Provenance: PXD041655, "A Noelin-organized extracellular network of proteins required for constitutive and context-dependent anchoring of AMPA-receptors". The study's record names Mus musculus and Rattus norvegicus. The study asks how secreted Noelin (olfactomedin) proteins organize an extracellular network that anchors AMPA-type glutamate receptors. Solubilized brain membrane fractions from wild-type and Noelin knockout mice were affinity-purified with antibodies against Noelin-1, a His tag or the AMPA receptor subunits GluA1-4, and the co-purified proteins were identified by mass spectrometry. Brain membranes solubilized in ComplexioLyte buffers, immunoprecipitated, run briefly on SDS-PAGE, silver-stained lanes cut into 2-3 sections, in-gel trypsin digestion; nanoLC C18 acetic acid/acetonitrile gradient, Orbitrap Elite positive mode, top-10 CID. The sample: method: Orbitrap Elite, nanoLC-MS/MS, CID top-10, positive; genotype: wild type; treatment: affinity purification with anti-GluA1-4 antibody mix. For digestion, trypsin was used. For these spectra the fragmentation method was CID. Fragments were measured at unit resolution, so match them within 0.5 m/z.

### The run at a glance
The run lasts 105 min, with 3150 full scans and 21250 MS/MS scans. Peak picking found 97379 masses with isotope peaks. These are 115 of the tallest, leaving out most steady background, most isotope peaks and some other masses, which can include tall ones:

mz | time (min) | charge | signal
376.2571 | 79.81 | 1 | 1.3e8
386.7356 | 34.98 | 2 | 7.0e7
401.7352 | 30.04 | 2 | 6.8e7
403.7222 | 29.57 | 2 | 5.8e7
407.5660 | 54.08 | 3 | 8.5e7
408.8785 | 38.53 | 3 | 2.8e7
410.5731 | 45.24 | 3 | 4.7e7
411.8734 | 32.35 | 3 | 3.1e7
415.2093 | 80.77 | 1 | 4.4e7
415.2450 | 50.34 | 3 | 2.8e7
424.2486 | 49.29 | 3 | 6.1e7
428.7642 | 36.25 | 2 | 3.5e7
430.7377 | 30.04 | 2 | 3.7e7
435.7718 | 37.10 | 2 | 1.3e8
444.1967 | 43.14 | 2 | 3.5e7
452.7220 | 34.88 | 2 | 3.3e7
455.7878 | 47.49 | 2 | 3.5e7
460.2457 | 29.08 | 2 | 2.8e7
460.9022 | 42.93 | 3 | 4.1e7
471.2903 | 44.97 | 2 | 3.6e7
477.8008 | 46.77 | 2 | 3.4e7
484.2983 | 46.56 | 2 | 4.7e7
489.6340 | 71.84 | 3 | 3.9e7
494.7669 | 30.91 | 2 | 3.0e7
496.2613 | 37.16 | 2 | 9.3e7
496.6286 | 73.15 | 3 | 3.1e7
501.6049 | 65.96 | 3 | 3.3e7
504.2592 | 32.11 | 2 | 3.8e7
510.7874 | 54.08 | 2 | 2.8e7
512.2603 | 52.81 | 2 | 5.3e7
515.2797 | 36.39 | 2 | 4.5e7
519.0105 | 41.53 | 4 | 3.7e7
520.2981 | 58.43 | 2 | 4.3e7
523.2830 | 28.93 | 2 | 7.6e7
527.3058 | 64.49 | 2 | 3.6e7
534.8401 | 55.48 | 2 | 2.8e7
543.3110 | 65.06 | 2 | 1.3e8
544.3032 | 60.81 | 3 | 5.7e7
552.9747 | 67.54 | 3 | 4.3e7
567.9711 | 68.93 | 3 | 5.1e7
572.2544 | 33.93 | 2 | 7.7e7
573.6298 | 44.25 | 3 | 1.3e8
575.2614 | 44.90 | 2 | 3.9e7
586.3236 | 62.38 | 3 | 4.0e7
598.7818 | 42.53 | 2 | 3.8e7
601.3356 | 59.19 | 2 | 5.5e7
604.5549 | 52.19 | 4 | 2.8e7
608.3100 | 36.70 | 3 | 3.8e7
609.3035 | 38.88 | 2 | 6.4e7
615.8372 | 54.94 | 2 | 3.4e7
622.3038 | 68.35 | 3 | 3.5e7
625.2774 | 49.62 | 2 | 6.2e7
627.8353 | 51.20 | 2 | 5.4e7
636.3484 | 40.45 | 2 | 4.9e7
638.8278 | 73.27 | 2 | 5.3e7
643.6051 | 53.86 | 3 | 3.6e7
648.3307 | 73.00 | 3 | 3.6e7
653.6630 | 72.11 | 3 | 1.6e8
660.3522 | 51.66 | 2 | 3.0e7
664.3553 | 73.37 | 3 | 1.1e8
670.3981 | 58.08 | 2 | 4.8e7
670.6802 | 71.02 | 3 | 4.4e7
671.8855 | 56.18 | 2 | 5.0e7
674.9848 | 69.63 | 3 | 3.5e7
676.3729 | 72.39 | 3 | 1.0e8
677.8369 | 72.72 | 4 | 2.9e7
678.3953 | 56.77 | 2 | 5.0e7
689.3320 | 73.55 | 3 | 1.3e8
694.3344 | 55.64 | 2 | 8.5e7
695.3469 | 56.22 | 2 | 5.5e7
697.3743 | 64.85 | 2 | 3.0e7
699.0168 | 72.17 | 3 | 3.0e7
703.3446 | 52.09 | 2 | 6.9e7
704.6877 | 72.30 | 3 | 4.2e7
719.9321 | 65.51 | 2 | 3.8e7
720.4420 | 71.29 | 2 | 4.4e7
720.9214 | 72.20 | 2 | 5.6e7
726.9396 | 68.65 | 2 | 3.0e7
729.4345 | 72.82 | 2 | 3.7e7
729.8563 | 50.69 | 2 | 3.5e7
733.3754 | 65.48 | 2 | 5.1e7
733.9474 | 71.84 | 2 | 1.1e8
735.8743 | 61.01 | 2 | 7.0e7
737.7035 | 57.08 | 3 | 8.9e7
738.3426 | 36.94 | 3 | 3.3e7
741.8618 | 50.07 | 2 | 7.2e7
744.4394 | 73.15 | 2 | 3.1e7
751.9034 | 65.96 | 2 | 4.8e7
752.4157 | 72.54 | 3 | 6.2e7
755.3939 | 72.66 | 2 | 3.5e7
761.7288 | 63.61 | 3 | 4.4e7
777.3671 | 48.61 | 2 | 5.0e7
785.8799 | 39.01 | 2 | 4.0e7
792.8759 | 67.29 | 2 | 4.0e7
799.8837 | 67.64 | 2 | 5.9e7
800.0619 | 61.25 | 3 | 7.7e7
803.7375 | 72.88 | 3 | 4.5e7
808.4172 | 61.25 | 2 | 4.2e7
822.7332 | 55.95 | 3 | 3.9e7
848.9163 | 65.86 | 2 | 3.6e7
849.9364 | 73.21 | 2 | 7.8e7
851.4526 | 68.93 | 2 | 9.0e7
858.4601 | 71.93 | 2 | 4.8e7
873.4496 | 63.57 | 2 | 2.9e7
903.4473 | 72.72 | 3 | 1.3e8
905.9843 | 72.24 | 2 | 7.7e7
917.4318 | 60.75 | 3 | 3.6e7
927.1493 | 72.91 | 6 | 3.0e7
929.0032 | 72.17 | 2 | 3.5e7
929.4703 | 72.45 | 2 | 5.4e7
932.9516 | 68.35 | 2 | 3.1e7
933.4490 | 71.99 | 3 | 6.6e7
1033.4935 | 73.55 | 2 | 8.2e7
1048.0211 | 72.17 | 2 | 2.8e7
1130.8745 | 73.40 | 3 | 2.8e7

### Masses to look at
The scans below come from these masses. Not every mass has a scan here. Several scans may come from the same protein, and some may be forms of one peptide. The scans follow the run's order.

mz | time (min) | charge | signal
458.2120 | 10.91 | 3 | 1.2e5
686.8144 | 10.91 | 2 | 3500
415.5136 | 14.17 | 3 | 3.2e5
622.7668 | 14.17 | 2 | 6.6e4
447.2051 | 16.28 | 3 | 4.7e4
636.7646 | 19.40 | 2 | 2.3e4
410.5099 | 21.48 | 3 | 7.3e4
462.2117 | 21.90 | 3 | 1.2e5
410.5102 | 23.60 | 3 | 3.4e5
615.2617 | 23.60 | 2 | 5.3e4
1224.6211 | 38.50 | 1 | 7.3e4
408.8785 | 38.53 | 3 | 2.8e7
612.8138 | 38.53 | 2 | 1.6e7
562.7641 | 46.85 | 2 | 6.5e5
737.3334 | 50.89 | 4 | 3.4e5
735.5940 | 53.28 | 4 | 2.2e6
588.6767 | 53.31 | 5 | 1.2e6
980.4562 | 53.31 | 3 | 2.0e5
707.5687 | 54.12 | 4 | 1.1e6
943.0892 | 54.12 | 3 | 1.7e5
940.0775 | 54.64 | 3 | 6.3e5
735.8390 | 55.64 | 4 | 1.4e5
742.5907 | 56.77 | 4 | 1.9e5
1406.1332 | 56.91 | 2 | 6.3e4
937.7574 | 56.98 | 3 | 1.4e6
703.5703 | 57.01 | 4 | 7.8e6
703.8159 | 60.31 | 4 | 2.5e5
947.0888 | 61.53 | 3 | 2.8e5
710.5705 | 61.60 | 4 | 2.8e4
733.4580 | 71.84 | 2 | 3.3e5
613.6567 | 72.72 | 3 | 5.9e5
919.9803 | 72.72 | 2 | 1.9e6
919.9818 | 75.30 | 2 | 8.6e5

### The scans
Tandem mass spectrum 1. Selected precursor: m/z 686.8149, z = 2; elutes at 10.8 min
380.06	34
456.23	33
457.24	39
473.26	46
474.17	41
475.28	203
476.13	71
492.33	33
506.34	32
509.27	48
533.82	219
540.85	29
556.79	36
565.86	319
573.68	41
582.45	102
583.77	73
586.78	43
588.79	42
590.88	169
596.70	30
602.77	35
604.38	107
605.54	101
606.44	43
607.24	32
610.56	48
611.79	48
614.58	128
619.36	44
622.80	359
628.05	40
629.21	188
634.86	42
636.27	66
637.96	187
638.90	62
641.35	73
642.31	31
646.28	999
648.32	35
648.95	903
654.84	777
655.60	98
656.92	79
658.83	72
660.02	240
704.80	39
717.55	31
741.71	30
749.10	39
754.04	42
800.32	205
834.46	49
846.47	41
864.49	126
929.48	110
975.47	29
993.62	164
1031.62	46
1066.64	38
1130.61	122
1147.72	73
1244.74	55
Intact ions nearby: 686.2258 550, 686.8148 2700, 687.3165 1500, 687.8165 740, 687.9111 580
Shortlist:
1. KNHEM[+15.9949]LEGNER: high, 99%
Source protein: Glutamate receptor 2 (Gria2, P23819)
Fragment assignments: 475.28: y4 | 604.38: y5 | 717.55: y6 | 864.49: y7 | 993.62: y8 | 1130.61: y9 | 565.86: y9 2+ | 1244.74: y10 | 622.80: y10 2+ | 509.27: b4 | 457.24: y4-H2O | 846.47: y7-H2O | 975.47: y8-H2O | 492.33: b4-NH3 | 476.13: y4 isotope

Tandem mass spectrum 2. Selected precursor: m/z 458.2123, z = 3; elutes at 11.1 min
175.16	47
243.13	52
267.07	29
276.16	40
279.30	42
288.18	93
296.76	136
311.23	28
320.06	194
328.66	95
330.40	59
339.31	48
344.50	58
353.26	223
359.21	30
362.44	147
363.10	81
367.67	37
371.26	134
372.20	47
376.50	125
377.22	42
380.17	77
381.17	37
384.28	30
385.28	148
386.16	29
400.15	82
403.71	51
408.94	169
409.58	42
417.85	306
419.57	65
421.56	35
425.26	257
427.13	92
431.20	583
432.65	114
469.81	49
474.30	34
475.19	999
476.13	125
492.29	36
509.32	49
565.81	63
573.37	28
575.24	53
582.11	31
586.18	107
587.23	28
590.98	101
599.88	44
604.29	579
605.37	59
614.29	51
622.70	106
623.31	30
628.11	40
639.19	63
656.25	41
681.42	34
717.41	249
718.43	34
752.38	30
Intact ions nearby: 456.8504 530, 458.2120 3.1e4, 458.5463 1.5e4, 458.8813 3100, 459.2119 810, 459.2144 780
The same neutral mass as scan 1, at another charge and at about the same time. Shared peaks include that scan's b4, y4, y5, y6, y9 2+ and y10 2+.
Shortlist:
1. KNHEM[+15.9949]LEGNER: high, 99%
Source protein: Glutamate receptor 2 (Gria2, P23819)
Fragment assignments: 175.16: y1 | 475.19: y4 | 604.29: y5 | 717.41: y6 | 359.21: y6 2+ | 432.65: y7 2+ | 565.81: y9 2+ | 622.70: y10 2+ | 243.13: b2 | 380.17: b3 | 509.32: b4 | 656.25: b5 | 328.66: b5 2+ | 385.28: b6 2+ | 599.88: b10 2+ | 363.10: b3-NH3 | 400.15: y3-H2O or b10 3+ | 476.13: y4 isotope | 605.37: y5 isotope | 718.43: y6 isotope

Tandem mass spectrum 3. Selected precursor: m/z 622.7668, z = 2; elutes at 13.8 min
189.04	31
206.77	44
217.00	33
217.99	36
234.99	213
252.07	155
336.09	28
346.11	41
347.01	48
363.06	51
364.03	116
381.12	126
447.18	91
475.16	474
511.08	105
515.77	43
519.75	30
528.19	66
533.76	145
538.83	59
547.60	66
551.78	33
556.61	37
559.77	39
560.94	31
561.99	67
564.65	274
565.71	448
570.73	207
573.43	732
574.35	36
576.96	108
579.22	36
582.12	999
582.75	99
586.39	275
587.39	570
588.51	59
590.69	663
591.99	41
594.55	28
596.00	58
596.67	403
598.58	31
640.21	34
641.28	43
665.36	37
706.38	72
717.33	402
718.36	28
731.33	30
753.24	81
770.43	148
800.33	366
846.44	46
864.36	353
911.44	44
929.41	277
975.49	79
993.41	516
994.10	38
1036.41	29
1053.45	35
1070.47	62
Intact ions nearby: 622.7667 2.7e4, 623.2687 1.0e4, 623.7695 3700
Relative to scan 2, the neutral mass is about 128.10 Da lighter. Recurring here: scan 2's y4, y6 and y9 2+. Shifted by that mass: scan 2's b3 to 252.07 (b2 here), b4 to 381.12 (b3 here), b5 to 528.19 (b4 here).
Shortlist:
1. NHEM[+15.9949]LEGNER: high, 99%
Source protein: Glutamate receptor 2 (Gria2, P23819)
Fragment assignments: 475.16: y4 | 717.33: y6 | 864.36: y7 | 993.41: y8 | 565.71: y9 2+ | 252.07: b2 | 381.12: b3 | 528.19: b4 | 641.28: b5 | 770.43: b6 | 1070.47: b9 | 846.44: y7-H2O | 975.49: y8-H2O | 234.99: b2-NH3 | 363.06: b3-H2O | 364.03: b3-NH3 | 511.08: b4-NH3 | 753.24: b6-NH3 | 1053.45: b9-NH3 | 718.36: y6 isotope

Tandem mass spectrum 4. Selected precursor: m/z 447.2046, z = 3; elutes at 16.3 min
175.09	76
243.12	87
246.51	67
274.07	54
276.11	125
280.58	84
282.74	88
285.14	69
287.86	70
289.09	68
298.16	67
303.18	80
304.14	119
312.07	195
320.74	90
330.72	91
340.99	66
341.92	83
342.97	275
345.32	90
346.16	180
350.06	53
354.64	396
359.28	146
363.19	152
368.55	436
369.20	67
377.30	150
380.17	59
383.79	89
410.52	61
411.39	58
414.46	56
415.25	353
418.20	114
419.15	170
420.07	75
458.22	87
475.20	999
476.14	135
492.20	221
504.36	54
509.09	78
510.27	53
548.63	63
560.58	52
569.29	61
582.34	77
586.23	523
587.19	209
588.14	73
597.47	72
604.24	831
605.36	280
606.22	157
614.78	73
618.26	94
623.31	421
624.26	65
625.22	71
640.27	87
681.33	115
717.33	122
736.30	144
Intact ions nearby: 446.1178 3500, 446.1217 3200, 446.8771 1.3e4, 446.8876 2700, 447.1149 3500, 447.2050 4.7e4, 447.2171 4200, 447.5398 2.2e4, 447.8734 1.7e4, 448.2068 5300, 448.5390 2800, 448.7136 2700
Shortlist: no confident match

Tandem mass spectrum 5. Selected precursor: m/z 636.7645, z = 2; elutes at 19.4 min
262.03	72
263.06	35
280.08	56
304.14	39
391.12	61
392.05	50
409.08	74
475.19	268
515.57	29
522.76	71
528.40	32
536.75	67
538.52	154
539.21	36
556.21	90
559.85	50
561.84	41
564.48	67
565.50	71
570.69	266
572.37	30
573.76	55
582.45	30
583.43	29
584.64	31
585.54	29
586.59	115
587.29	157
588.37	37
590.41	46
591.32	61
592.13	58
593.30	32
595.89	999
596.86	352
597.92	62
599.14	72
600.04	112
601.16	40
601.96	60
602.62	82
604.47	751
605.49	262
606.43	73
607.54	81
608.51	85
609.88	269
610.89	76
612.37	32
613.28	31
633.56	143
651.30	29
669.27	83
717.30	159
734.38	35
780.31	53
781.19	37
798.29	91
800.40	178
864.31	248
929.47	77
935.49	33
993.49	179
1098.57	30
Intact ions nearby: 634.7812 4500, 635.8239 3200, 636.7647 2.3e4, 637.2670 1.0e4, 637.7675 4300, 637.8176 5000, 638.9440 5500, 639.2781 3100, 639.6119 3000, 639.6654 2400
Compared with scan 3, the neutral mass is about 28.00 Da heavier. Shared peaks include scan 3's y4, y6, y7 and y8. Shifted by that mass: scan 3's b2 to 280.08, b3 to 409.08, b4 to 556.21, b5 to 669.27, b6 to 798.29.
Shortlist:
1. [+27.9949]-NHEM[+15.9949]LEGNER: fairly high, 85%
Source protein: Glutamate receptor 2 (Gria2, P23819)
Fragment assignments: 304.14: y2 | 475.19: y4 | 604.47: y5 | 717.30: y6 | 864.31: y7 | 993.49: y8 | 280.08: b2 | 409.08: b3 | 556.21: b4 | 669.27: b5 | 798.29: b6 | 587.29: y5-NH3 | 262.03: b2-H2O | 391.12: b3-H2O | 539.21: b4-NH3 | 651.30: b5-H2O | 780.31: b6-H2O | 588.37: y5-NH3 isotope | 605.49: y5 isotope

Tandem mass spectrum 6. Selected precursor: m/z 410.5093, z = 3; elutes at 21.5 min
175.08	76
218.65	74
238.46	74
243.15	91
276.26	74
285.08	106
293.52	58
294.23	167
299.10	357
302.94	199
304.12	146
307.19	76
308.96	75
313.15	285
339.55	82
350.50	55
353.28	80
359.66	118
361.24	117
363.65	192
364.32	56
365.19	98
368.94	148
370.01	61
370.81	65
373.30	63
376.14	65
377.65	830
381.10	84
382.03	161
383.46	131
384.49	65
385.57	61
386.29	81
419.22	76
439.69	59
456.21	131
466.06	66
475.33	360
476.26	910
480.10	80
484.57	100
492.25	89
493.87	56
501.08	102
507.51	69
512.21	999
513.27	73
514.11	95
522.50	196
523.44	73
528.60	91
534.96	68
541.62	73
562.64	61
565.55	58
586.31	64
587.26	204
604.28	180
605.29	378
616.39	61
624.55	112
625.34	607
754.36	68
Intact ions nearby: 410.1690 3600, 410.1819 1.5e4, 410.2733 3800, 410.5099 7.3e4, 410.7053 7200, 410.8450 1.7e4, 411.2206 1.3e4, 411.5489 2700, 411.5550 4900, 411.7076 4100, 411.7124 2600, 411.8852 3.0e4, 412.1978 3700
Shortlist:
1. NHEMLEGN[+0.9840]ER: high, 98%
Source protein: Glutamate receptor 2 (Gria2, P23819)
Fragment assignments: 175.08: y1 | 419.22: y3 | 476.26: y4 | 605.29: y5 | 359.66: y6 2+ | 381.10: b3 | 512.21: b4 | 625.34: b5 | 313.15: b5 2+ | 754.36: b6 | 377.65: b6 2+ | 587.26: y5-H2O | 353.28: a3 | 513.27: b4 isotope

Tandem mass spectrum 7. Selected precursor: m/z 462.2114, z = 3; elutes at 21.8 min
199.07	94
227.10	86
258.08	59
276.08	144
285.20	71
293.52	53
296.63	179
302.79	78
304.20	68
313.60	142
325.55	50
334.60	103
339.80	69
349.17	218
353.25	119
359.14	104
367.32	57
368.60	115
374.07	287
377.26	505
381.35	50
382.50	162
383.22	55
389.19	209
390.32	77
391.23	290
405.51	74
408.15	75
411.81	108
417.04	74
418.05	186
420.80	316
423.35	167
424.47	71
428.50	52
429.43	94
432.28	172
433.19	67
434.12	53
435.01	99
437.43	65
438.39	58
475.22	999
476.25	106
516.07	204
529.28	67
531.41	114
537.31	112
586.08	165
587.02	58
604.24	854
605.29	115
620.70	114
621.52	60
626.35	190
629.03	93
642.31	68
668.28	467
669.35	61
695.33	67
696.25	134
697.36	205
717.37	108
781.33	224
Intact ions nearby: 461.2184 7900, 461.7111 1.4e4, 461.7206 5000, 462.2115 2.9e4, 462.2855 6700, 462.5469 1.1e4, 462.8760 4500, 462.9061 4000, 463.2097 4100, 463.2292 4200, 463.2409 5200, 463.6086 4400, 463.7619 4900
Against scan 1, this peptide measures about 12.00 Da heavier. The peaks in common include scan 1's y4, y5 and y6.
Shortlist:
1. K[+27.9949]NHEMLEGNER: medium, 80%
2. [+27.9949]-KNHEMLEGNER: very low, 5%
Same sequence; the site is what is uncertain.
Source protein: Glutamate receptor 2 (Gria2, P23819)
Fragment assignments (top candidate): 304.20: y2 | 418.05: y3 | 475.22: y4 | 604.24: y5 | 302.79: y5 2+ | 717.37: y6 | 359.14: y6 2+ | 408.15: b3 | 537.31: b4 | 668.28: b5 | 334.60: b5 2+ | 781.33: b6 | 391.23: b6 2+ or b3-NH3 | 476.25: y4 isotope | 605.29: y5 isotope | 669.35: b5 isotope

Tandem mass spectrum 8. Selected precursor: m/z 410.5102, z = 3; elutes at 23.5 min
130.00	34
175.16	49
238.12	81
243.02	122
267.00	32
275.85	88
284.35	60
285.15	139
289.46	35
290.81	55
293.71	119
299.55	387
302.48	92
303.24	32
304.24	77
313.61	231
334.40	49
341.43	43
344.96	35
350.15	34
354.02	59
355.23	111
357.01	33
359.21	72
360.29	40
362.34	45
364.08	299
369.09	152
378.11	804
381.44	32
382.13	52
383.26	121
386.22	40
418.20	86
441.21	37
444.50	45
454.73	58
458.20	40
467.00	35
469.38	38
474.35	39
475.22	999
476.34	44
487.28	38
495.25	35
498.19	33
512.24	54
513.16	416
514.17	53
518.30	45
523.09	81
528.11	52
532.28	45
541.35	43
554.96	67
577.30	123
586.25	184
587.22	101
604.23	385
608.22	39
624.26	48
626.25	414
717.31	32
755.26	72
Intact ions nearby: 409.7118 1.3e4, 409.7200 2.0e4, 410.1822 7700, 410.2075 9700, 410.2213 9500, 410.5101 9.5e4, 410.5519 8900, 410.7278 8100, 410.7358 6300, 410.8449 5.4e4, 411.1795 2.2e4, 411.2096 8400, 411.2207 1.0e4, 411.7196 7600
The same precursor as scan 6, but 2 min later. A modification may sit on another residue here, which would move the fragments between the two sites. Shared peaks include scan 6's b5 2+, b6 2+, y1 and y6 2+.
Shortlist:
1. N[+0.9840]HEMLEGNER: high, 98%
Source protein: Glutamate receptor 2 (Gria2, P23819)
Fragment assignments: 175.16: y1 | 304.24: y2 | 418.20: y3 | 475.22: y4 | 238.12: y4 2+ | 604.23: y5 | 302.48: y5 2+ | 717.31: y6 | 359.21: y6 2+ | 382.13: b3 | 513.16: b4 | 626.25: b5 | 313.61: b5 2+ | 755.26: b6 | 378.11: b6 2+ | 458.20: y4-NH3 | 586.25: y5-H2O | 293.71: y5-H2O 2+ | 364.08: b3-H2O | 608.22: b5-H2O | 369.09: b6-H2O 2+ | 476.34: y4 isotope | 514.17: b4 isotope

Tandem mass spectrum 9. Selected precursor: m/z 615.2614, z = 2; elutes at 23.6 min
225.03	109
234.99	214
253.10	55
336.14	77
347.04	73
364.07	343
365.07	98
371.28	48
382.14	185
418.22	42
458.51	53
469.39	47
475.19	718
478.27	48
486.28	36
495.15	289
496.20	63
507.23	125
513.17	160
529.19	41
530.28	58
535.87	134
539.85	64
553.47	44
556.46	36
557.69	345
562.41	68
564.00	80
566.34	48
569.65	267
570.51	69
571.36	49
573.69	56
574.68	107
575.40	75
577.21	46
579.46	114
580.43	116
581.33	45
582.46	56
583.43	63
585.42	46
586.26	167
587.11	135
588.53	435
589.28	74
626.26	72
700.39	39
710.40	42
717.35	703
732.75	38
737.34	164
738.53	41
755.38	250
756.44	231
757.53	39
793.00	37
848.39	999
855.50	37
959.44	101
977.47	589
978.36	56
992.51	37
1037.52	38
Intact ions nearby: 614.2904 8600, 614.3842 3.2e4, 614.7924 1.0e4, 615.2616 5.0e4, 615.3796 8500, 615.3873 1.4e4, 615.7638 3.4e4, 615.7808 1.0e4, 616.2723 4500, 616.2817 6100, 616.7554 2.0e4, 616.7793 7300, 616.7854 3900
The same neutral mass as scan 8, in a different charge state and at about the same time. The peaks in common include scan 8's b3, b4, b5, b6, y3, y4 and y6.
Shortlist:
1. N[+0.9840]HEMLEGNER: high, 99%
Source protein: Glutamate receptor 2 (Gria2, P23819)
Fragment assignments: 418.22: y3 | 475.19: y4 | 717.35: y6 | 848.39: y7 | 977.47: y8 | 557.69: y9 2+ | 253.10: b2 | 382.14: b3 | 513.17: b4 | 626.26: b5 | 755.38: b6 | 586.26: y5-H2O | 700.39: y6-NH3 | 959.44: y8-H2O | 234.99: b2-H2O | 364.07: b3-H2O | 495.15: b4-H2O | 737.34: b6-H2O | 225.03: a2 | 738.53: b6-H2O isotope | 978.36: y8 isotope

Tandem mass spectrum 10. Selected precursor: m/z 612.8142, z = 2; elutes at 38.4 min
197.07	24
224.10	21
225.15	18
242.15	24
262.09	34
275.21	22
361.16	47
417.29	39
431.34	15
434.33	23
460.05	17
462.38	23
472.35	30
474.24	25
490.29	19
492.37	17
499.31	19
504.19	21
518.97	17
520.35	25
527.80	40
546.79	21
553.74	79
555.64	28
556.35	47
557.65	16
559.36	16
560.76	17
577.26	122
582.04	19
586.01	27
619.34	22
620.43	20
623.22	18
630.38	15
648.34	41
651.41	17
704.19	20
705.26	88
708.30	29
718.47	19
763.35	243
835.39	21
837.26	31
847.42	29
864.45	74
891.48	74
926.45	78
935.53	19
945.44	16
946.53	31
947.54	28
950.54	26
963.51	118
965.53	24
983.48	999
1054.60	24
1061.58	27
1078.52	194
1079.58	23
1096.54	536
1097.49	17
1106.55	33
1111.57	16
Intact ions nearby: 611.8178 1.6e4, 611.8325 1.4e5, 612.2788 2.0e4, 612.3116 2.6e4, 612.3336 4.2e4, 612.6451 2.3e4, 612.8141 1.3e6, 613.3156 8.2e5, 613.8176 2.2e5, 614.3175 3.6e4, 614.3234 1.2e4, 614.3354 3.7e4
Shortlist:
1. KIGYWSEVDK: high, 99%
Source protein: Glutamate receptor 2 (Gria2, P23819)
Fragment assignments: 262.09: y2 | 361.16: y3 | 490.29: y4 | 577.26: y5 | 763.35: y6 | 926.45: y7 | 983.48: y8 | 1096.54: y9 | 242.15: b2 | 462.38: b4 | 648.34: b5 | 864.45: b7 | 963.51: b8 | 1078.52: b9 | 965.53: y8-H2O | 224.10: b2-H2O | 630.38: b5-H2O | 847.42: b7-NH3 | 945.44: b8-H2O | 946.53: b8-NH3 | 1061.58: b9-NH3 | 434.33: a4 | 1097.49: y9 isotope

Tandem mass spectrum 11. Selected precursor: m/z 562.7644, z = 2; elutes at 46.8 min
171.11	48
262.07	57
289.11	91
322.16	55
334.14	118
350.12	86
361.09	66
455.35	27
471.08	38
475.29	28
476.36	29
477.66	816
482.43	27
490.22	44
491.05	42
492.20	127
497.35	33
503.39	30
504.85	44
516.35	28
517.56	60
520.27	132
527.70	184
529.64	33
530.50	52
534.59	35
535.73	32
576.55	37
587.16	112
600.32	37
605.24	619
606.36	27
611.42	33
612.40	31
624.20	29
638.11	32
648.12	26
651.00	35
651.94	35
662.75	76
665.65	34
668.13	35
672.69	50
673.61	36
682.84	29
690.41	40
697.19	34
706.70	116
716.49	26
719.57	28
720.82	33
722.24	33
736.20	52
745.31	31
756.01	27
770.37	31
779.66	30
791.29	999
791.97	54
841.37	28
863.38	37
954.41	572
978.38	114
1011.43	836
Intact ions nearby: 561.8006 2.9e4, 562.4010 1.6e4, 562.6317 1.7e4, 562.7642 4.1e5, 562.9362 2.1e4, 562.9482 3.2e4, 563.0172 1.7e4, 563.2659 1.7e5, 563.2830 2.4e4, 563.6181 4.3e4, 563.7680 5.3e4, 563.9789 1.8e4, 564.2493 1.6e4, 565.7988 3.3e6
Compared with scan 10, the neutral mass is about 100.10 Da lighter. Shared peaks include scan 10's y2, y3 and y4. Moved by the same mass: that scan's b8 to 863.38 (b7 here), b9 to 978.38 (b8 here).
Shortlist:
1. IGYWS[+27.9949]EVDK: fairly high, 90%
Source protein: Glutamate receptor 2 (Gria2, P23819)
Fragment assignments: 262.07: y2 | 361.09: y3 | 490.22: y4 | 605.24: y5 | 791.29: y6 | 954.41: y7 | 477.66: y7 2+ | 1011.43: y8 | 171.11: b2 | 334.14: b3 | 520.27: b4 | 863.38: b7 | 978.38: b8 | 587.16: y5-H2O | 492.20: a4 | 606.36: y5 isotope

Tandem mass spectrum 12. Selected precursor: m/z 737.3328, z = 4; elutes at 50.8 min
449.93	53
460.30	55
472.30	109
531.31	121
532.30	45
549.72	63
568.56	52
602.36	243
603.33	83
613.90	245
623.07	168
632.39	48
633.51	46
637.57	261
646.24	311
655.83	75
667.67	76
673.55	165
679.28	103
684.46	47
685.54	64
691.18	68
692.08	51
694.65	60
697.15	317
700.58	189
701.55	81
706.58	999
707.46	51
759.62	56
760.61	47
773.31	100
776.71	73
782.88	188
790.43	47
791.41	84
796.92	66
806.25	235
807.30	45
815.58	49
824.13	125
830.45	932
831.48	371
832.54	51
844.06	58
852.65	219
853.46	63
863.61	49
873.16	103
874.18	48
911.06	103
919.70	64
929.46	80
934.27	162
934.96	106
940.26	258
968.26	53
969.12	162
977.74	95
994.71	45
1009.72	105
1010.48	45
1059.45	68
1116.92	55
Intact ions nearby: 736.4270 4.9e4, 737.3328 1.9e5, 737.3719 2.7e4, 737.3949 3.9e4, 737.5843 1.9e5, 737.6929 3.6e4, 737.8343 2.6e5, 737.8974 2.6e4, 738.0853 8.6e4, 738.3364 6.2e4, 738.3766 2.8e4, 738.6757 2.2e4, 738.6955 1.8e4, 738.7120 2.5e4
Shortlist:
1. KNHEM[+15.9949]LEGNERYEGYC[+47.9847]VDLAAEIAK: fairly high, 85%
Source protein: Glutamate receptor 2 (Gria2, P23819)
Fragment assignments: 460.30: y4 | 531.31: y5 | 602.36: y6 | 830.45: y8 | 929.46: y9 | 796.92: y14 2+ | 940.26: y24 3+ | 824.13: b13 2+ | 852.65: b14 2+ | 1009.72: b16 2+ | 673.55: b16 3+ | 806.25: b20 3+ | 706.58: b17 3+ or y13-H2O 2+ | 532.30: y5 isotope | 603.33: y6 isotope | 831.48: y8 isotope

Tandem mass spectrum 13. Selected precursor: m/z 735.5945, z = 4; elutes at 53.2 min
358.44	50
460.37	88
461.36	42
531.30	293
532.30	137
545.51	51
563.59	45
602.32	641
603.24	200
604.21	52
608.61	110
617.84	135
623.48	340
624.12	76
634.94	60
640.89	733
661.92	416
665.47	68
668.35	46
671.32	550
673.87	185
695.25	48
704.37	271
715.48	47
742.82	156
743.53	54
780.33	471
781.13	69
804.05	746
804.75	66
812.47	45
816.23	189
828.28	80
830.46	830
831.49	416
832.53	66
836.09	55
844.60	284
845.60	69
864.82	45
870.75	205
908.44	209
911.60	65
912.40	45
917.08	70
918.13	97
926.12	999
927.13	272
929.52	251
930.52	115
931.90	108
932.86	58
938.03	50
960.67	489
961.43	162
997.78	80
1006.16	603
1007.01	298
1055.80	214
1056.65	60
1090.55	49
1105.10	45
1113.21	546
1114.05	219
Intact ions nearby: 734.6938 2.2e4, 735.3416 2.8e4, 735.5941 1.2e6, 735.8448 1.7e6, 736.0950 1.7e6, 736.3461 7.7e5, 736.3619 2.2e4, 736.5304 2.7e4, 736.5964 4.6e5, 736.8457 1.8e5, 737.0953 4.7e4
Compared with scan 12, the neutral mass is about 6.95 Da lighter. Recurring here: scan 12's y4, y5, y6, y8 and y9. Moved by the same mass, divided by the ion's charge: that scan's b16 2+ to 1006.16, b16 3+ to 671.32, b20 3+ to 804.05.
Shortlist:
1. KNHEMLEGNERYEGYC[+57.0215]VDLAAEIAK: high, 99%
Source protein: Glutamate receptor 2 (Gria2, P23819)
Fragment assignments: 460.37: y4 | 531.30: y5 | 602.32: y6 | 715.48: y7 | 358.44: y7 2+ | 830.46: y8 | 929.52: y9 | 545.51: y10 2+ | 816.23: b13 2+ | 844.60: b14 2+ | 926.12: b15 2+ | 1006.16: b16 2+ | 671.32: b16 3+ | 1055.80: b17 2+ | 704.37: b17 3+ | 1113.21: b18 2+ | 780.33: b19 3+ | 804.05: b20 3+ | 908.44: b23 3+ | 812.47: y8-H2O | 931.90: b24 3+ or y24-H2O 3+ | 532.30: y5 isotope | 603.24: y6 isotope | 831.49: y8 isotope | 930.52: y9 isotope

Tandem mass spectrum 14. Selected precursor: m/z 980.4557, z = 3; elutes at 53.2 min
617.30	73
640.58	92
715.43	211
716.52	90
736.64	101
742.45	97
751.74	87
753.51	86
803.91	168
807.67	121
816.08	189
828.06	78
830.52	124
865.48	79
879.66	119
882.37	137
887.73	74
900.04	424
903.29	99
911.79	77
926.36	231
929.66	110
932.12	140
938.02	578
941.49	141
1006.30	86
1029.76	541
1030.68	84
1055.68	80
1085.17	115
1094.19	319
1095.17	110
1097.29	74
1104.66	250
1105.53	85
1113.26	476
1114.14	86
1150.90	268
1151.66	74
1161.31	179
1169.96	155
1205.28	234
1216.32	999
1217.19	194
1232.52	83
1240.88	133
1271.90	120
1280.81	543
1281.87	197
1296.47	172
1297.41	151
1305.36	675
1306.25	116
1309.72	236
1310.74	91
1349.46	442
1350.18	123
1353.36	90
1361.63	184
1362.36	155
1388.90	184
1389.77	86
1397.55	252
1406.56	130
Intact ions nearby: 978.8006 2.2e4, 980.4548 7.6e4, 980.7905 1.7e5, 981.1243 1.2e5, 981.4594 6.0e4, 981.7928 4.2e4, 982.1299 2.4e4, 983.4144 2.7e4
Same neutral mass as scan 13, at another charge and at about the same time. Shared peaks include scan 13's b13 2+, b16 2+, b17 2+, b18 2+, y7, y8 and y9.
Shortlist:
1. KNHEMLEGNERYEGYC[+57.0215]VDLAAEIAK: high, 99%
Source protein: Glutamate receptor 2 (Gria2, P23819)
Fragment assignments: 715.43: y7 | 830.52: y8 | 929.66: y9 | 1309.72: y12 | 879.66: y15 2+ | 1029.76: y18 2+ | 1094.19: y19 2+ | 1150.90: y20 2+ | 1216.32: y21 2+ | 1280.81: y22 2+ | 1349.46: y23 2+ | 900.04: y23 3+ | 938.02: y24 3+ | 753.51: b6 | 882.37: b7 | 751.74: b12 2+ | 816.08: b13 2+ | 1006.30: b16 2+ | 1055.68: b17 2+ | 1113.26: b18 2+ | 1205.28: b20 2+ | 1240.88: b21 2+ | 1305.36: b22 2+ | 1361.63: b23 2+ | 865.48: b7-NH3 | 742.45: b12-H2O 2+ or b18 3+ | 716.52: y7 isotope | 1310.74: y12 isotope

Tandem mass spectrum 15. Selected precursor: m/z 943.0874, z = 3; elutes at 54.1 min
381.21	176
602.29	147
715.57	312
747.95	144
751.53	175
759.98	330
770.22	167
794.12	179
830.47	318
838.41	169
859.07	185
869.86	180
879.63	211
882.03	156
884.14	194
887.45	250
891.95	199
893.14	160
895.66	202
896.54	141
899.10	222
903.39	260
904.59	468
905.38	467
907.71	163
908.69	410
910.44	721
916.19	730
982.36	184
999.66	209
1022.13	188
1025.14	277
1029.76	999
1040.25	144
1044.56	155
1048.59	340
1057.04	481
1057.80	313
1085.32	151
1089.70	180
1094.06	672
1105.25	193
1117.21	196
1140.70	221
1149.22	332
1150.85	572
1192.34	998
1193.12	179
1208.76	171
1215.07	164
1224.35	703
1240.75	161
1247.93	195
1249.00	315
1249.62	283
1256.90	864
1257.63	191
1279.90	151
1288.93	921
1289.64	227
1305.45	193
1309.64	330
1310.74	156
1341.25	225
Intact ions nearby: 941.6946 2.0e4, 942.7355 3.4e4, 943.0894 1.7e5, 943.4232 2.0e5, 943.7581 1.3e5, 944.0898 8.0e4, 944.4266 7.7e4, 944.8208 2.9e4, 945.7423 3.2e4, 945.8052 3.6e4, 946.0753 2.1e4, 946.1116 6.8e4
Relative to scan 14, the neutral mass is about 112.10 Da lighter. Shared peaks include that scan's y7, y8, y12, y15 2+, y18 2+, y19 2+ and y20 2+. Moved by the same mass, divided by the ion's charge: scan 14's b7 to 770.22 (b6 here), b13 2+ to 759.98 (b12 2+ here), b17 2+ to 999.66 (b16 2+ here), b18 2+ to 1057.04 (b17 2+ here), b20 2+ to 1149.22 (b19 2+ here).
Shortlist:
1. NHEM[+15.9949]LEGNERYEGYC[+57.0215]VDLAAEIAK: high, 99%
Source protein: Glutamate receptor 2 (Gria2, P23819)
Fragment assignments: 602.29: y6 | 715.57: y7 | 830.47: y8 | 1089.70: y10 | 1309.64: y12 | 879.63: y15 2+ | 1029.76: y18 2+ | 1094.06: y19 2+ | 1150.85: y20 2+ | 1224.35: y21 2+ | 1288.93: y22 2+ | 381.21: b3 | 770.22: b6 | 759.98: b12 2+ | 869.86: b14 2+ | 999.66: b16 2+ | 1057.04: b17 2+ | 1149.22: b19 2+ | 1249.00: b21 2+ | 1305.45: b22 2+ | 1341.25: b23 2+ | 1310.74: y12 isotope

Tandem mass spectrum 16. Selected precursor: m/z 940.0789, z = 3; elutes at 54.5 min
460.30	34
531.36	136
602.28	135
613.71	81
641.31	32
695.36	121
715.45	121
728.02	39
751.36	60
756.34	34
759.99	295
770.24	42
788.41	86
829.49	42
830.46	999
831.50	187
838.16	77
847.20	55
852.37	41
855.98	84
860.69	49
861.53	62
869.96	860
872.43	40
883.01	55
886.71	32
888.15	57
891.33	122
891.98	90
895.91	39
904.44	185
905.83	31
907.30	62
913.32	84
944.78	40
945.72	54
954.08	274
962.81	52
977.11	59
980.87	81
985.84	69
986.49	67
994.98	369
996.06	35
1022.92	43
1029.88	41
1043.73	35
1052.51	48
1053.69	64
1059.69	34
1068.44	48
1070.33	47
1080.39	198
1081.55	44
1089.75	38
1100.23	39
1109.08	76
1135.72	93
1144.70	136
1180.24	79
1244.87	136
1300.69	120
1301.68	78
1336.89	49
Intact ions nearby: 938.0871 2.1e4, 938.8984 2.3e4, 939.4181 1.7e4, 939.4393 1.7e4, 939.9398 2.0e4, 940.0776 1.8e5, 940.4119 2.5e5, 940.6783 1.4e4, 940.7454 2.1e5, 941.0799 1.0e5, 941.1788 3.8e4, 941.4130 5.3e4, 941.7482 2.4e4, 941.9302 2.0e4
Compared with scan 15, the neutral mass is about 9.03 Da lighter. Recurring here: that scan's b6, b12 2+, b14 2+, y6 and y8. Shifted by that mass, divided by the ion's charge: scan 15's b16 2+ to 994.98, b19 2+ to 1144.70, b21 2+ to 1244.87, y10 to 1080.39, y12 to 1300.69.
Shortlist:
1. NHEM[+15.9949]LEGNERYEGYC[+47.9847]VDLAAEIAK: fairly high, 85%
Source protein: Glutamate receptor 2 (Gria2, P23819)
Fragment assignments: 460.30: y4 | 531.36: y5 | 602.28: y6 | 830.46: y8 | 1080.39: y10 | 1300.69: y12 | 1089.75: y19 2+ | 641.31: b5 | 770.24: b6 | 1070.33: b9 | 613.71: b10 2+ | 695.36: b11 2+ | 759.99: b12 2+ | 869.96: b14 2+ | 994.98: b16 2+ | 1109.08: b18 2+ | 1144.70: b19 2+ | 1244.87: b21 2+ | 1135.72: b19-H2O 2+ | 913.32: a8 | 715.45: y7 or y13 2+ | 831.50: y8 isotope | 1081.55: y10 isotope | 1301.68: y12 isotope

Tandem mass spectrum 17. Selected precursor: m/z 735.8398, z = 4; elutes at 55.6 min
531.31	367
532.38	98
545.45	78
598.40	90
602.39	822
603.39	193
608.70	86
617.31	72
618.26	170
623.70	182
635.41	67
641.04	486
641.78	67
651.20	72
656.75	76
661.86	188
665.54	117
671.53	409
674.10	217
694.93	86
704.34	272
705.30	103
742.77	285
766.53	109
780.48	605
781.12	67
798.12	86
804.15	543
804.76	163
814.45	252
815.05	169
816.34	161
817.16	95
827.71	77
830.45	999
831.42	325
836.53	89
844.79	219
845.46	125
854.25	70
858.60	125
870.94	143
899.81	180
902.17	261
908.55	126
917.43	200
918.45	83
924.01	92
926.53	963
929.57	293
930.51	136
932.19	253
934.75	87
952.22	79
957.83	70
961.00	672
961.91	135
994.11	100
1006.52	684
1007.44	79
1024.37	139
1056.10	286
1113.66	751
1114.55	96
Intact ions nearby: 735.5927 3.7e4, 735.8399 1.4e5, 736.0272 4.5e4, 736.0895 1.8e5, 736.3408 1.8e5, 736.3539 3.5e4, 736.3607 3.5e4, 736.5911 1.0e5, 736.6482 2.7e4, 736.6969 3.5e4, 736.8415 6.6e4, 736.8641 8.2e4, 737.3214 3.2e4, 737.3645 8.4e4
Compared with scan 13, this peptide measures about 0.98 Da heavier. Shared peaks include that scan's b18 2+, b19 3+, b20 3+, y5, y6, y8, y9 and y10 2+.
Shortlist:
1. KN[+0.9840]HEMLEGNERYEGYC[+57.0215]VDLAAEIAK: low, 55%
2. KNHEMLEGN[+0.9840]ERYEGYC[+57.0215]VDLAAEIAK: very low, 30%
Same sequence; the site is what is uncertain.
Source protein: Glutamate receptor 2 (Gria2, P23819)
Fragment assignments (top candidate): 531.31: y5 | 602.39: y6 | 830.45: y8 | 929.57: y9 | 545.45: y10 2+ | 854.25: y22 3+ | 816.34: b13 2+ | 844.79: b14 2+ | 926.53: b15 2+ | 1006.52: b16 2+ | 671.53: b16 3+ | 1056.10: b17 2+ | 1113.66: b18 2+ | 780.48: b19 3+ | 804.15: b20 3+ | 532.38: y5 isotope | 603.39: y6 isotope | 831.42: y8 isotope | 930.51: y9 isotope

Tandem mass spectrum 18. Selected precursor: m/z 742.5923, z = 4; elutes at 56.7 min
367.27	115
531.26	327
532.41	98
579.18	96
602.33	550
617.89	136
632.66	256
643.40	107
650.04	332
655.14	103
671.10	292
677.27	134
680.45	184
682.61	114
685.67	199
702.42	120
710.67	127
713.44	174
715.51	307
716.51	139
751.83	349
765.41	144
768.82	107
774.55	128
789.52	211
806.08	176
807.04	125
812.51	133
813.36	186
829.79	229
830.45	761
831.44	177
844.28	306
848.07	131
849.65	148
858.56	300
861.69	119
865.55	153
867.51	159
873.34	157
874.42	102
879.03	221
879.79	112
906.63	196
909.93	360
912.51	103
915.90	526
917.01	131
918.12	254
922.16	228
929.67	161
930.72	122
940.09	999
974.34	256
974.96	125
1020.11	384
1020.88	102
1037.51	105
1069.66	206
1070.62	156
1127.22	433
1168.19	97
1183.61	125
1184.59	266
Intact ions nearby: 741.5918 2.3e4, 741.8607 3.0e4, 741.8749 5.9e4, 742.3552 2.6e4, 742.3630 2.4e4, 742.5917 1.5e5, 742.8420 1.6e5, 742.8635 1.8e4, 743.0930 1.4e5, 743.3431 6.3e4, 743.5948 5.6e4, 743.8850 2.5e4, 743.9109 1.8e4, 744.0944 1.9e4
Shortlist:
1. K[+27.9949]NHEMLEGNERYEGYC[+57.0215]VDLAAEIAK: very low, 30%
2. [+27.9949]-KNHEMLEGNERYEGYC[+57.0215]VDLAAEIAK: very low, 20%
Same sequence; the site is what is uncertain.
Source protein: Glutamate receptor 2 (Gria2, P23819), if the peptide is right
Fragment assignments (top candidate): 531.26: y5 | 602.33: y6 | 715.51: y7 | 830.45: y8 | 765.41: b12 2+ | 829.79: b13 2+ | 858.56: b14 2+ | 940.09: b15 2+ | 1020.11: b16 2+ | 1069.66: b17 2+ | 1127.22: b18 2+ | 751.83: b18 3+ | 1183.61: b19 2+ | 912.51: y9-NH3 | 532.41: y5 isotope | 716.51: y7 isotope | 831.44: y8 isotope

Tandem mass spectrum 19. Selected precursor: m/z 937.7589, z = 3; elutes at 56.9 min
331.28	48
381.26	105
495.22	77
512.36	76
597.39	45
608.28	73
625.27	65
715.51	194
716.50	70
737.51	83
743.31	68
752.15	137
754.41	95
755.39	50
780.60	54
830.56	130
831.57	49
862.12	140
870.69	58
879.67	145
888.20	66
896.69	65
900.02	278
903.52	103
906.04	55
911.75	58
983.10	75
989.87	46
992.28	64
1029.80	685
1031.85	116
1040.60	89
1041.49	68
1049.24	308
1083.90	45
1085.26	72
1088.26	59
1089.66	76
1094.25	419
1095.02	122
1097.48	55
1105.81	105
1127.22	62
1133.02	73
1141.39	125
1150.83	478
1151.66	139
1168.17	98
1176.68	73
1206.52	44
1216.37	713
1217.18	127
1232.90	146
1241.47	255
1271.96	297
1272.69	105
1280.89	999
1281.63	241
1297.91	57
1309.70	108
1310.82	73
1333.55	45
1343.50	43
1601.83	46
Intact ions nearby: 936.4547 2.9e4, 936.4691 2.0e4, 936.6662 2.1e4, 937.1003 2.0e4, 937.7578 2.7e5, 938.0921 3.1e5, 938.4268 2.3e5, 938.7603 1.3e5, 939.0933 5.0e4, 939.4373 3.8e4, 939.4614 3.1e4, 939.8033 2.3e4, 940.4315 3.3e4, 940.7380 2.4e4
Compared with scan 15, this peptide measures about 15.99 Da lighter. Shared peaks include scan 15's y7, y8, y10, y12, y15 2+, y18 2+, y19 2+ and y20 2+. Moved by the same mass, divided by the ion's charge: scan 15's b6 to 754.41, b12 2+ to 752.15, b14 2+ to 862.12, b17 2+ to 1049.24, b19 2+ to 1141.39.
Shortlist:
1. NHEMLEGNERYEGYC[+57.0215]VDLAAEIAK: high, 99%
Source protein: Glutamate receptor 2 (Gria2, P23819)
Fragment assignments: 331.28: y3 | 715.51: y7 | 830.56: y8 | 1089.66: y10 | 1309.70: y12 | 1601.83: y14 | 879.67: y15 2+ | 1029.80: y18 2+ | 1094.25: y19 2+ | 1150.83: y20 2+ | 1216.37: y21 2+ | 1280.89: y22 2+ | 900.02: y23 3+ | 381.26: b3 | 512.36: b4 | 625.27: b5 | 754.41: b6 | 752.15: b12 2+ | 780.60: b13 2+ | 862.12: b14 2+ | 1049.24: b17 2+ | 1105.81: b18 2+ | 1141.39: b19 2+ | 1176.68: b20 2+ | 1241.47: b21 2+ | 1297.91: b22 2+ | 870.69: y15-H2O 2+ | 1085.26: y19-H2O 2+ | 495.22: b4-NH3 | 608.28: b5-NH3 | 737.51: b18 3+ or b6-NH3 | 1271.96: y22-H2O 2+ or y22-NH3 2+ | 716.50: y7 isotope | 755.39: b6 isotope | 831.57: y8 isotope | 1310.82: y12 isotope

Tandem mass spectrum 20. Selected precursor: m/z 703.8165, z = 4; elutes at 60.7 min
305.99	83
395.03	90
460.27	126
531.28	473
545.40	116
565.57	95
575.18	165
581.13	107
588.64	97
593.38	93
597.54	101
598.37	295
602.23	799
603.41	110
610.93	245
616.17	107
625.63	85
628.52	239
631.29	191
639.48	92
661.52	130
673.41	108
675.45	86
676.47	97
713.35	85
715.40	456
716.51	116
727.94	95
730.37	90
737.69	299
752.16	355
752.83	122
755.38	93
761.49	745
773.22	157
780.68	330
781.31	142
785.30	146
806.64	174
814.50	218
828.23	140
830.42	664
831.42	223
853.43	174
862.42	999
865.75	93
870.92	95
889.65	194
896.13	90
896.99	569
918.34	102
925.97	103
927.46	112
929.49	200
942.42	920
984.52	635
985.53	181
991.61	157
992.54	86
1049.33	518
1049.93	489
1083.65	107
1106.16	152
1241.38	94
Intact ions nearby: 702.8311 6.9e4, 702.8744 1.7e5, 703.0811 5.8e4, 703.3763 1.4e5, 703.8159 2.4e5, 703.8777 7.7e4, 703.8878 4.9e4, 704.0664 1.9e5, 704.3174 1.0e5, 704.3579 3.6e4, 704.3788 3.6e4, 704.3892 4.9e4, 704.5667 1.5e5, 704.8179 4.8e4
Compared with scan 19, this peptide measures about 0.98 Da heavier. The peaks in common include that scan's b12 2+, b13 2+, b14 2+, b17 2+, b18 2+, y7 and y8.
Shortlist:
1. N[+0.9840]HEMLEGNERYEGYC[+57.0215]VDLAAEIAK: medium, 65%
2. NHEMLEGN[+0.9840]ERYEGYC[+57.0215]VDLAAEIAK: very low, 25%
Same sequence; the site is what is uncertain.
Source protein: Glutamate receptor 2 (Gria2, P23819)
Fragment assignments (top candidate): 460.27: y4 | 531.28: y5 | 602.23: y6 | 715.40: y7 | 830.42: y8 | 929.49: y9 | 545.40: y10 2+ | 752.16: b12 2+ | 780.68: b13 2+ | 862.42: b14 2+ | 942.42: b15 2+ | 1049.33: b17 2+ | 1106.16: b18 2+ | 853.43: b14-H2O 2+ | 603.41: y6 isotope | 716.51: y7 isotope | 831.42: y8 isotope

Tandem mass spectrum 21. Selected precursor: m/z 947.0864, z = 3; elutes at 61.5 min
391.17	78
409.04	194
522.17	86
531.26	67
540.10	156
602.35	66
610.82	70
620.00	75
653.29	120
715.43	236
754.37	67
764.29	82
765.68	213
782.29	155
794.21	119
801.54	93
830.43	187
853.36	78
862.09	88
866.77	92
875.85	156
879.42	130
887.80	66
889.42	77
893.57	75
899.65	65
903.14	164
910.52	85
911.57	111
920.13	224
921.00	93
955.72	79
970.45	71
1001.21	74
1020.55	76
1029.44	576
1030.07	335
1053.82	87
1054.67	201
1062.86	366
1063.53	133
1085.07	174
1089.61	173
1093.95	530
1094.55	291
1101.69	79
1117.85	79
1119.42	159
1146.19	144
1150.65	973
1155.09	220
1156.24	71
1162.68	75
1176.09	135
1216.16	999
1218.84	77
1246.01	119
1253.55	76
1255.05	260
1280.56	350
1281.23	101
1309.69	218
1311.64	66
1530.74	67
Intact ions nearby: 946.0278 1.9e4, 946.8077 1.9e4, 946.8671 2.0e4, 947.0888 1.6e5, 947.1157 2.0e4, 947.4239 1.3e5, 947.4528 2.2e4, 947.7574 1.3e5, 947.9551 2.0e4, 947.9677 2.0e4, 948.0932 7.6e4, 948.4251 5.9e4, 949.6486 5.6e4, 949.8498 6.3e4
Against scan 19, the neutral mass is about 27.98 Da heavier. Recurring here: scan 19's y10, y12, y15 2+, y18 2+, y19 2+, y20 2+, y21 2+ and y22 2+. Shifted by that mass, divided by the ion's charge: that scan's b3 to 409.04, b4 to 540.10, b5 to 653.29, b6 to 782.29, b12 2+ to 765.68.
Shortlist:
1. [+27.9949]-NHEMLEGNERYEGYC[+57.0215]VDLAAEIAK: fairly high, 90%
Source protein: Glutamate receptor 2 (Gria2, P23819)
Fragment assignments: 531.26: y5 | 602.35: y6 | 715.43: y7 | 830.43: y8 | 1089.61: y10 | 1309.69: y12 | 801.54: y14 2+ | 879.42: y15 2+ | 1001.21: y17 2+ | 1029.44: y18 2+ | 1093.95: y19 2+ | 1150.65: y20 2+ | 1216.16: y21 2+ | 1280.56: y22 2+ | 409.04: b3 | 540.10: b4 | 653.29: b5 | 782.29: b6 | 620.00: b10 2+ | 1530.74: b12 | 765.68: b12 2+ | 875.85: b14 2+ | 955.72: b15 2+ | 1062.86: b17 2+ | 1119.42: b18 2+ | 1155.09: b19 2+ | 1255.05: b21 2+ | 1311.64: b22 2+ | 911.57: y9-H2O | 1020.55: y18-H2O 2+ | 1085.07: y19-H2O 2+ | 391.17: b3-H2O | 522.17: b4-H2O | 764.29: b6-H2O | 866.77: b14-H2O 2+ | 1053.82: b17-H2O 2+ | 1146.19: b19-H2O 2+ | 1246.01: b21-H2O 2+ | 754.37: a6 | 794.21: b13 2+ or b20 3+

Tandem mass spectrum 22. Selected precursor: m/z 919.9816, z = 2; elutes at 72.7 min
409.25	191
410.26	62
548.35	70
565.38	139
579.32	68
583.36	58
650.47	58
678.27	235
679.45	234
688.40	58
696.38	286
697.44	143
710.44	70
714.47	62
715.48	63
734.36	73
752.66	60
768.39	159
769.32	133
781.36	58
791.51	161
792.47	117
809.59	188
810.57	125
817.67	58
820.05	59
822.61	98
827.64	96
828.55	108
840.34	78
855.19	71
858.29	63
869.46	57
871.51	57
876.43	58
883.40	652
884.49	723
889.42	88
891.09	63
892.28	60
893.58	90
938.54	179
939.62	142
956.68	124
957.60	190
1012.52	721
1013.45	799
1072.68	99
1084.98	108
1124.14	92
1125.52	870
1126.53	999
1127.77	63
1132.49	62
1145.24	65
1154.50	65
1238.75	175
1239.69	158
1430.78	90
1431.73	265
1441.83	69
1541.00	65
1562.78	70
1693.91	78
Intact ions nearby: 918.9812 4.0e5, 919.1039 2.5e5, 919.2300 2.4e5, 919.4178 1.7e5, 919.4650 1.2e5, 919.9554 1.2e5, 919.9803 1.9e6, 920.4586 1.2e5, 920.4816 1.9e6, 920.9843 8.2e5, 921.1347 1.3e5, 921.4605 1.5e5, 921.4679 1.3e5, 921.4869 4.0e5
Shortlist:
1. TVVVTTILES[+27.9949]PYVMMK: fairly high, 90%
Source protein: Glutamate receptor 2 (Gria2, P23819)
Fragment assignments: 409.25: y3 | 768.39: y6 | 883.40: y7 | 1012.52: y8 | 1125.52: y9 | 1238.75: y10 | 820.05: y14 2+ | 869.46: y15 2+ | 714.47: b7 | 827.64: b8 | 956.68: b9 | 1430.78: b13 | 583.36: b6-H2O | 696.38: b7-H2O | 809.59: b8-H2O | 938.54: b9-H2O | 410.26: y3 isotope | 697.44: b7-H2O isotope | 810.57: b8-H2O isotope | 1239.69: y10 isotope

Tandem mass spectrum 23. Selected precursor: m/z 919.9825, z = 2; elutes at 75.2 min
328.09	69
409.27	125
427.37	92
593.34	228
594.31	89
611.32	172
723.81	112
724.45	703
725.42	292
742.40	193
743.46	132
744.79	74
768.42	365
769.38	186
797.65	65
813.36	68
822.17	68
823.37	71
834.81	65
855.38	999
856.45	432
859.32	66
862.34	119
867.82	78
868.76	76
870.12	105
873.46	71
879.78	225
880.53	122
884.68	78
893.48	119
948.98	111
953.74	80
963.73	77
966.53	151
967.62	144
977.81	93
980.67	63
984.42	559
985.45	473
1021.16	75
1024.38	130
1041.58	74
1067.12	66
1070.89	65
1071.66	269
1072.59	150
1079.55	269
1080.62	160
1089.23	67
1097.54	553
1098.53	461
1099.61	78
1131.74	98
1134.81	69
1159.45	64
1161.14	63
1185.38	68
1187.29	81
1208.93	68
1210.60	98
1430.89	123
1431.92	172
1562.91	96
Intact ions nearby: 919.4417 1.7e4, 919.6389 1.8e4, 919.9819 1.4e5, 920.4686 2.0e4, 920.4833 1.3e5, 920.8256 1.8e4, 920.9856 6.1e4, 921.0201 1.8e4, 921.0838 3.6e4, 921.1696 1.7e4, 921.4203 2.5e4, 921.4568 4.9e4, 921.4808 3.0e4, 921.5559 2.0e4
Shortlist:
1. [+27.9949]-TVVVTTILESPYVMMK: medium, 75%
2. T[+27.9949]VVVTTILESPYVMMK: very low, 15%
Same sequence; the site is what is uncertain.
Source protein: Glutamate receptor 2 (Gria2, P23819)
Fragment assignments (top candidate): 768.42: y6 | 855.38: y7 | 984.42: y8 | 1097.54: y9 | 1210.60: y10 | 328.09: b3 | 427.37: b4 | 742.40: b7 | 1071.66: b10 | 1430.89: b13 | 1079.55: y9-H2O | 611.32: b6-H2O | 724.45: b7-H2O | 966.53: b9-H2O | 409.27: y3 or b4-H2O | 725.42: b7-H2O isotope | 769.38: y6 isotope | 856.45: y7 isotope | 1072.59: b10 isotope | 1080.62: y9-H2O isotope | 1098.53: y9 isotope

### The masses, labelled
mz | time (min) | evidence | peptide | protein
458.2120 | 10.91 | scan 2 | KNHEM[+15.9949]LEGNER | Gria2
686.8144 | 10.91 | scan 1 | KNHEM[+15.9949]LEGNER | Gria2
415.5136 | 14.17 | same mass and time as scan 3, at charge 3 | NHEM[+15.9949]LEGNER | Gria2
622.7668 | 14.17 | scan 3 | NHEM[+15.9949]LEGNER | Gria2
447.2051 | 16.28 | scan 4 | unlabelled | -
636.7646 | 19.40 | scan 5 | [+27.9949]-NHEM[+15.9949]LEGNER | Gria2
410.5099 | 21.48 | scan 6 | NHEMLEGN[+0.9840]ER | Gria2
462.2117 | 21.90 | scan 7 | K[+27.9949]NHEMLEGNER (site uncertain) | Gria2
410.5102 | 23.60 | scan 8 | N[+0.9840]HEMLEGNER | Gria2
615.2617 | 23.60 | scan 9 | N[+0.9840]HEMLEGNER | Gria2
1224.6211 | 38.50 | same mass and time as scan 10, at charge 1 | KIGYWSEVDK | Gria2
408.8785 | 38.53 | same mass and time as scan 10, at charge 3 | KIGYWSEVDK | Gria2
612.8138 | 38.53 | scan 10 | KIGYWSEVDK | Gria2
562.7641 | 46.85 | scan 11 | IGYWS[+27.9949]EVDK | Gria2
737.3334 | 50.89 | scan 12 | KNHEM[+15.9949]LEGNERYEGYC[+47.9847]VDLAAEIAK | Gria2
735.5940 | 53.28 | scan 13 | KNHEMLEGNERYEGYC[+57.0215]VDLAAEIAK | Gria2
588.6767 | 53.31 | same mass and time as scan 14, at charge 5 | KNHEMLEGNERYEGYC[+57.0215]VDLAAEIAK | Gria2
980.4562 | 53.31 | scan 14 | KNHEMLEGNERYEGYC[+57.0215]VDLAAEIAK | Gria2
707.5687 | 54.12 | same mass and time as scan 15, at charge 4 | NHEM[+15.9949]LEGNERYEGYC[+57.0215]VDLAAEIAK | Gria2
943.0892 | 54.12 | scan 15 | NHEM[+15.9949]LEGNERYEGYC[+57.0215]VDLAAEIAK | Gria2
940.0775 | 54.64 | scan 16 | NHEM[+15.9949]LEGNERYEGYC[+47.9847]VDLAAEIAK | Gria2
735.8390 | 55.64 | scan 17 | KN[+0.9840]HEMLEGNERYEGYC[+57.0215]VDLAAEIAK (site uncertain) | Gria2
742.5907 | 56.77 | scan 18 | K[+27.9949]NHEMLEGNERYEGYC[+57.0215]VDLAAEIAK (only a guess) | Gria2, if the peptide is right
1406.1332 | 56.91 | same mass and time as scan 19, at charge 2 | NHEMLEGNERYEGYC[+57.0215]VDLAAEIAK | Gria2
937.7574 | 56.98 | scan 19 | NHEMLEGNERYEGYC[+57.0215]VDLAAEIAK | Gria2
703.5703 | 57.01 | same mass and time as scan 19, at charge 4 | NHEMLEGNERYEGYC[+57.0215]VDLAAEIAK | Gria2
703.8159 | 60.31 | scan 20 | N[+0.9840]HEMLEGNERYEGYC[+57.0215]VDLAAEIAK (site uncertain) | Gria2
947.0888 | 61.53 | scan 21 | [+27.9949]-NHEMLEGNERYEGYC[+57.0215]VDLAAEIAK | Gria2
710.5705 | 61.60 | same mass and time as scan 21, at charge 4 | [+27.9949]-NHEMLEGNERYEGYC[+57.0215]VDLAAEIAK | Gria2
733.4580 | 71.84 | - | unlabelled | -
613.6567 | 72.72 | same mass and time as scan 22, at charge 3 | TVVVTTILES[+27.9949]PYVMMK | Gria2
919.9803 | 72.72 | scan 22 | TVVVTTILES[+27.9949]PYVMMK | Gria2
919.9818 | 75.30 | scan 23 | [+27.9949]-TVVVTTILESPYVMMK (site uncertain) | Gria2

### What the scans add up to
- Scans 1, 2, 3, 5, 6, 7, 8, 9, 10, 11, 12, 13, 14, 15, 16, 17, 19, 20, 21, 22 and 23: 7 peptides of Glutamate receptor 2 (Gria2, P23819). These scans cover residues 385-394 and 415-455 of its 883 residues. Scan 18 may belong here too.